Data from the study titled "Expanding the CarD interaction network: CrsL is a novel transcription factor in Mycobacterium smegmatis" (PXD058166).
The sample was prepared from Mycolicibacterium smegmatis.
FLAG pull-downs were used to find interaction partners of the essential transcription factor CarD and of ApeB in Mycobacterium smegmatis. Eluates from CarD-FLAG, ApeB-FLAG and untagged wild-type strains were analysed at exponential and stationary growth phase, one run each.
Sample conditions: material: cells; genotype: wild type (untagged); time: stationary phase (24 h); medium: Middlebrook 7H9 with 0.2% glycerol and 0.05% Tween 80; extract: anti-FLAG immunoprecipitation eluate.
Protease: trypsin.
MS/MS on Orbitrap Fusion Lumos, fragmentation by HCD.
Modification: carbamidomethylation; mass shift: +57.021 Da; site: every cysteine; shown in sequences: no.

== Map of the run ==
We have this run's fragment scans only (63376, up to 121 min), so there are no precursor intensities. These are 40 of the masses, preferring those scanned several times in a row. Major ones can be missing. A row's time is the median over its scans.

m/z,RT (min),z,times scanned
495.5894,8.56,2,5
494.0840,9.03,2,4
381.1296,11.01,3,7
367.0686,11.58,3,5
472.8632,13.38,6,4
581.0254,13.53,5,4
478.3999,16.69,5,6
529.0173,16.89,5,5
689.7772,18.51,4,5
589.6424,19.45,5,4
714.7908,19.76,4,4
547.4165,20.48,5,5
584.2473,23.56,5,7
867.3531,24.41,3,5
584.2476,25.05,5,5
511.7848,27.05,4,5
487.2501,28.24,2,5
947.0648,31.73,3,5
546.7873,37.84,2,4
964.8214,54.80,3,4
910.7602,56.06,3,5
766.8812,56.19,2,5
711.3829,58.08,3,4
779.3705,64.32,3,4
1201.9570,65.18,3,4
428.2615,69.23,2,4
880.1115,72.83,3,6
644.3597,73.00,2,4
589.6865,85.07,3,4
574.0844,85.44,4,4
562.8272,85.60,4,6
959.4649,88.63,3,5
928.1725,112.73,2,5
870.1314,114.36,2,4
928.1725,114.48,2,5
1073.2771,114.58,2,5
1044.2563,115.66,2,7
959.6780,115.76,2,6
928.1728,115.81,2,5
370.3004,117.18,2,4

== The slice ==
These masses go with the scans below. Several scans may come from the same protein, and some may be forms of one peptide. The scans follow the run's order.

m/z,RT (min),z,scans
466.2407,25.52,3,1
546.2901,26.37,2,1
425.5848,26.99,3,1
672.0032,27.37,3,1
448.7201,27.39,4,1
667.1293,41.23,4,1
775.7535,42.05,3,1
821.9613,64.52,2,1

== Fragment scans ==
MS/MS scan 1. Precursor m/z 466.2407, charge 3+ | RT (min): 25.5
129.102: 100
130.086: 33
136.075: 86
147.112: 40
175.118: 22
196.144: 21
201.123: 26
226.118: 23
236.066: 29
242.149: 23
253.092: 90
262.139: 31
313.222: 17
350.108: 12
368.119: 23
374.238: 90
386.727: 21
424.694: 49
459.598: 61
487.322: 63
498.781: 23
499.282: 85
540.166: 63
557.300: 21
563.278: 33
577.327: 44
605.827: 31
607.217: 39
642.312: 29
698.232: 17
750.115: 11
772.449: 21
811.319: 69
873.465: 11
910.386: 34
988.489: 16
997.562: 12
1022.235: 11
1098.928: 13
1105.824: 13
Peak assignments: 129.102 y1-H2O | 130.086 y1-NH3 | 147.112 y1 | 242.149 int LGA | 374.238 y4 | 487.322 y5 | 563.278 y11(2+) | 642.312 y13(2+) | 811.319 b8 | 873.465 y9 | 910.386 b9 | 988.489 y10
Likeliest peptide: LTGHDGDDVLGAVK - 99%

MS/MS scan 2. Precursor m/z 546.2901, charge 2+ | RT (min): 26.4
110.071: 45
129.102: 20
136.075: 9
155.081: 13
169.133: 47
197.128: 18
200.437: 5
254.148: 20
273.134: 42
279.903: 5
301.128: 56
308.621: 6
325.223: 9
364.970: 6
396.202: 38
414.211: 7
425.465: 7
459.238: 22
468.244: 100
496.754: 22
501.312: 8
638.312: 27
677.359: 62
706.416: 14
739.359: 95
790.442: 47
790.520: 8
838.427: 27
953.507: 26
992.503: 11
Peak assignments: 129.102 a2 | 155.081 int GP | 169.133 int PV-CO | 197.128 int PV | 254.148 b3 | 459.238 y9-H2O(2+) | 468.244 y9(2+) | 496.754 y10(2+) | 638.312 y6 | 739.359 y7 | 838.427 y8 | 992.503 y10
Likeliest peptide: VGPVTSEFAGK - 99%

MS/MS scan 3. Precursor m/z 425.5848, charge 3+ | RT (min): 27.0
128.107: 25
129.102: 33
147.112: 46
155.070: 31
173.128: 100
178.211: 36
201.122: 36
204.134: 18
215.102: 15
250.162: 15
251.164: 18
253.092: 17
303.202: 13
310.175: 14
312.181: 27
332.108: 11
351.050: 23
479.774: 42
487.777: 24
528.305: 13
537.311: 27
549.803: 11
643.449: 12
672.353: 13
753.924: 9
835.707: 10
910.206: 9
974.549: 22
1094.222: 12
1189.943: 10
Peak assignments: 129.102 y1-H2O | 147.112 y1 | 173.128 a2 | 201.122 b2 | 204.134 y2 | 215.102 int VD | 303.202 y3 | 332.108 int DTD | 487.777 y9(2+) | 528.305 y10-H2O(2+) | 537.311 y10(2+) | 643.449 y6 | 974.549 y9
Likeliest peptide: VTVDTDLKVVGK selected as M+1 - 99%

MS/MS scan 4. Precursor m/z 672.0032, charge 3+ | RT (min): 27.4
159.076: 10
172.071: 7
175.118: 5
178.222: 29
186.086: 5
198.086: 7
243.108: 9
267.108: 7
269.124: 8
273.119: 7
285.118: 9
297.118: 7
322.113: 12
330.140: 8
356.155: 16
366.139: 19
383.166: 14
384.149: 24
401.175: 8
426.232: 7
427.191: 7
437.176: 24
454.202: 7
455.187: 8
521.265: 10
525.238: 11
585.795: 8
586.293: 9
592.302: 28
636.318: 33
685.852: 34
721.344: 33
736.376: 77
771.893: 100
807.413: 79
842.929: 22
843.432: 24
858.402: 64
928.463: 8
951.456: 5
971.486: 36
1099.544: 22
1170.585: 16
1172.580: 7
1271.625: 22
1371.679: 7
Peak assignments: 159.076 b2 | 172.071 int GN | 175.118 y1 | 186.086 int NA | 198.086 b3-H2O | 243.108 int GNA | 267.108 int HE | 273.119 int TGN | 330.140 b4 | 383.166 b5-H2O | 384.149 b5-NH3 | 401.175 b5 | 454.202 b6-H2O | 455.187 b6-NH3 | 521.265 y5 | 525.238 b7-H2O | 585.795 y11(2+) | 586.293 y11(2+) iso1 | 592.302 y6 | 636.318 y12(2+) | 685.852 y13(2+) | 721.344 y7 | 736.376 y14(2+) | 771.893 y15(2+) | 807.413 y16(2+) | 842.929 y17(2+) | 843.432 y17(2+) iso1 | 858.402 y8 | 928.463 y19(2+) | 971.486 y9 | 1099.544 y10 | 1170.585 y11 | 1271.625 y12
Likeliest peptide: GTGNAAATVTAQLHEAGTSTR - 99%

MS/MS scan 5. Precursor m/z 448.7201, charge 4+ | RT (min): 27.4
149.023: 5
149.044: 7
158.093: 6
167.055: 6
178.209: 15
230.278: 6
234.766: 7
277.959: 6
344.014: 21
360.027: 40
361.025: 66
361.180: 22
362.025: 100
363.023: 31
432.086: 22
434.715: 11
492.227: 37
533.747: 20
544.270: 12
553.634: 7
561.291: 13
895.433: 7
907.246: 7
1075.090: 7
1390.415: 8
Peak assignments: 361.180 b6(2+) | 434.715 b7(2+) | 492.227 b8(2+) | 533.747 b9-H2O(2+) | 544.270 y5-NH3 | 561.291 y5
Likeliest peptide: GRPHLCFDTFNATQK - 90%

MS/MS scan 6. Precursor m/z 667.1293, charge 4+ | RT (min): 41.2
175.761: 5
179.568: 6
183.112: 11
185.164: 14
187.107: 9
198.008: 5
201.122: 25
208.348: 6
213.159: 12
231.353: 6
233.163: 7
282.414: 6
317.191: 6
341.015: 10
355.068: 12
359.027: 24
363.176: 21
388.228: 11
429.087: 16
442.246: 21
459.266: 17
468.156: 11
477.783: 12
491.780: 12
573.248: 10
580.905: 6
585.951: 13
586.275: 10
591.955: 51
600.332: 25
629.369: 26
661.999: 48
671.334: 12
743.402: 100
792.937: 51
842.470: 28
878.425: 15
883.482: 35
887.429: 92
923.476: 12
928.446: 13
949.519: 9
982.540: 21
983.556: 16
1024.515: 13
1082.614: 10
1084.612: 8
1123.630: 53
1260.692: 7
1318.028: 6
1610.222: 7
Peak assignments: 185.164 a2 | 213.159 b2 | 363.176 int PQH | 442.246 b9(2+) | 491.780 b10(2+) | 600.332 y5 | 743.402 y13(2+) | 792.937 y14(2+) | 842.470 y15(2+) | 883.482 b9 | 949.519 y17(2+) | 1123.630 y10 | 1260.692 y11
Likeliest peptide: VLKSPVGSDVVVPQHPVLDVPVEQK - 90%
Likely interfering peptide: EVPEGTDHLTYMGLAAAAR, charge 3, m/z 668.00; its peaks: 317.191 y3 | 388.228 y4 | 459.266 y5 | 629.369 y7 | 923.476 y9 | 1024.515 y10

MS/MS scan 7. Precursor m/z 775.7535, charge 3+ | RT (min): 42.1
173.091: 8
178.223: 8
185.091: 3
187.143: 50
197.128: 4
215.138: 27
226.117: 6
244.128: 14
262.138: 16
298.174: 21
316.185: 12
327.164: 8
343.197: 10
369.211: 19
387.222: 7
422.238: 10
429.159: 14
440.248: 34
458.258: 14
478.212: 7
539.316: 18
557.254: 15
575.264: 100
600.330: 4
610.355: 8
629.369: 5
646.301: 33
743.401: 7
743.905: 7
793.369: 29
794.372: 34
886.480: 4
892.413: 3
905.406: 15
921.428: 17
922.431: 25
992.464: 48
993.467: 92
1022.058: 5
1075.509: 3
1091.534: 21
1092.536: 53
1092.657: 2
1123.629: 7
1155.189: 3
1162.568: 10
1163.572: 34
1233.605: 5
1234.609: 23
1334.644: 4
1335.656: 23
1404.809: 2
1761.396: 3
Compared with scan 6, the neutral mass is about 340.25 Da lighter. Shared peaks include that scan's y5, y10 and y13(2+).
Peak assignments: 185.091 b2 | 600.330 y5 | 743.401 y13(2+) | 743.905 y13(2+) iso1 | 1123.629 y10
Likeliest peptide: SPVGSDVVVPQHPVLDVPVEQK - 60%
Likely interfering peptide: TLTAAVAQFAPSEDK, charge 2, m/z 774.90; its peaks: 215.138 b2 | 262.138 y2 | 316.185 b3 | 387.222 b4 | 458.258 b5 | 478.212 y4 | 575.264 y5 | 646.301 y6 | 793.369 y7 | 921.428 y8 | 992.464 y9 | 1091.534 y10 | 1162.568 y11 | 1233.605 y12

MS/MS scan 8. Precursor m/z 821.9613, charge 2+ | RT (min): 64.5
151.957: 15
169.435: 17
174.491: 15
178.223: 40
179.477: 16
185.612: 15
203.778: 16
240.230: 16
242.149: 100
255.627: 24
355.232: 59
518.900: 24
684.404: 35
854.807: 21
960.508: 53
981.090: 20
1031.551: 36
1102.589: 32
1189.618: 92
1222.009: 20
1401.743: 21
Peak assignments: 242.149 b2 | 355.232 b3 | 684.404 y6 | 960.508 y8 | 1031.551 y9 | 1102.589 y10 | 1189.618 y11
Likeliest peptide: LQLVSAAFEPLLGER - 99%

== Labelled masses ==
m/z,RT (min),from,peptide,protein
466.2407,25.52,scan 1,LTGHDGDDVLGAVK,Carbon monoxide dehydrogenase subunit G (CoxG) family protein (A0QQG7)
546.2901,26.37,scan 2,VGPVTSEFAGK,Carbon monoxide dehydrogenase subunit G (CoxG) family protein (A0QQG7)
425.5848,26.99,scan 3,VTVDTDLKVVGK selected as M+1,Carbon monoxide dehydrogenase subunit G (CoxG) family protein (A0QQG7)
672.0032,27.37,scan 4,GTGNAAATVTAQLHEAGTSTR,Carbon monoxide dehydrogenase subunit G (CoxG) family protein (A0QQG7)
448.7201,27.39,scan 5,GRPHLCFDTFNATQK,adhE2
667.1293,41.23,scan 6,VLKSPVGSDVVVPQHPVLDVPVEQK,Choline/carnitine/betaine transporter (I7F9R6)
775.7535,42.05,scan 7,SPVGSDVVVPQHPVLDVPVEQK (uncertain),"Choline/carnitine/betaine transporter (I7F9R6), if the peptide is right"
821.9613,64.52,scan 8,LQLVSAAFEPLLGER,Choline/carnitine/betaine transporter (I7F9R6)

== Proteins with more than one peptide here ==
- Scans 1, 2, 3 and 4: 4 peptides of Carbon monoxide dehydrogenase subunit G (CoxG) family protein (MSMEG_0749, A0QQG7). These scans cover residues 35-48, 51-61 and 85-117 of its 231 residues.
- Scans 6 and 8: 2 peptides of Choline/carnitine/betaine transporter (MSMEI_1843, I7F9R6). These scans cover residues 23-47 and 215-229 of its 618 residues. Scan 7 may belong here too.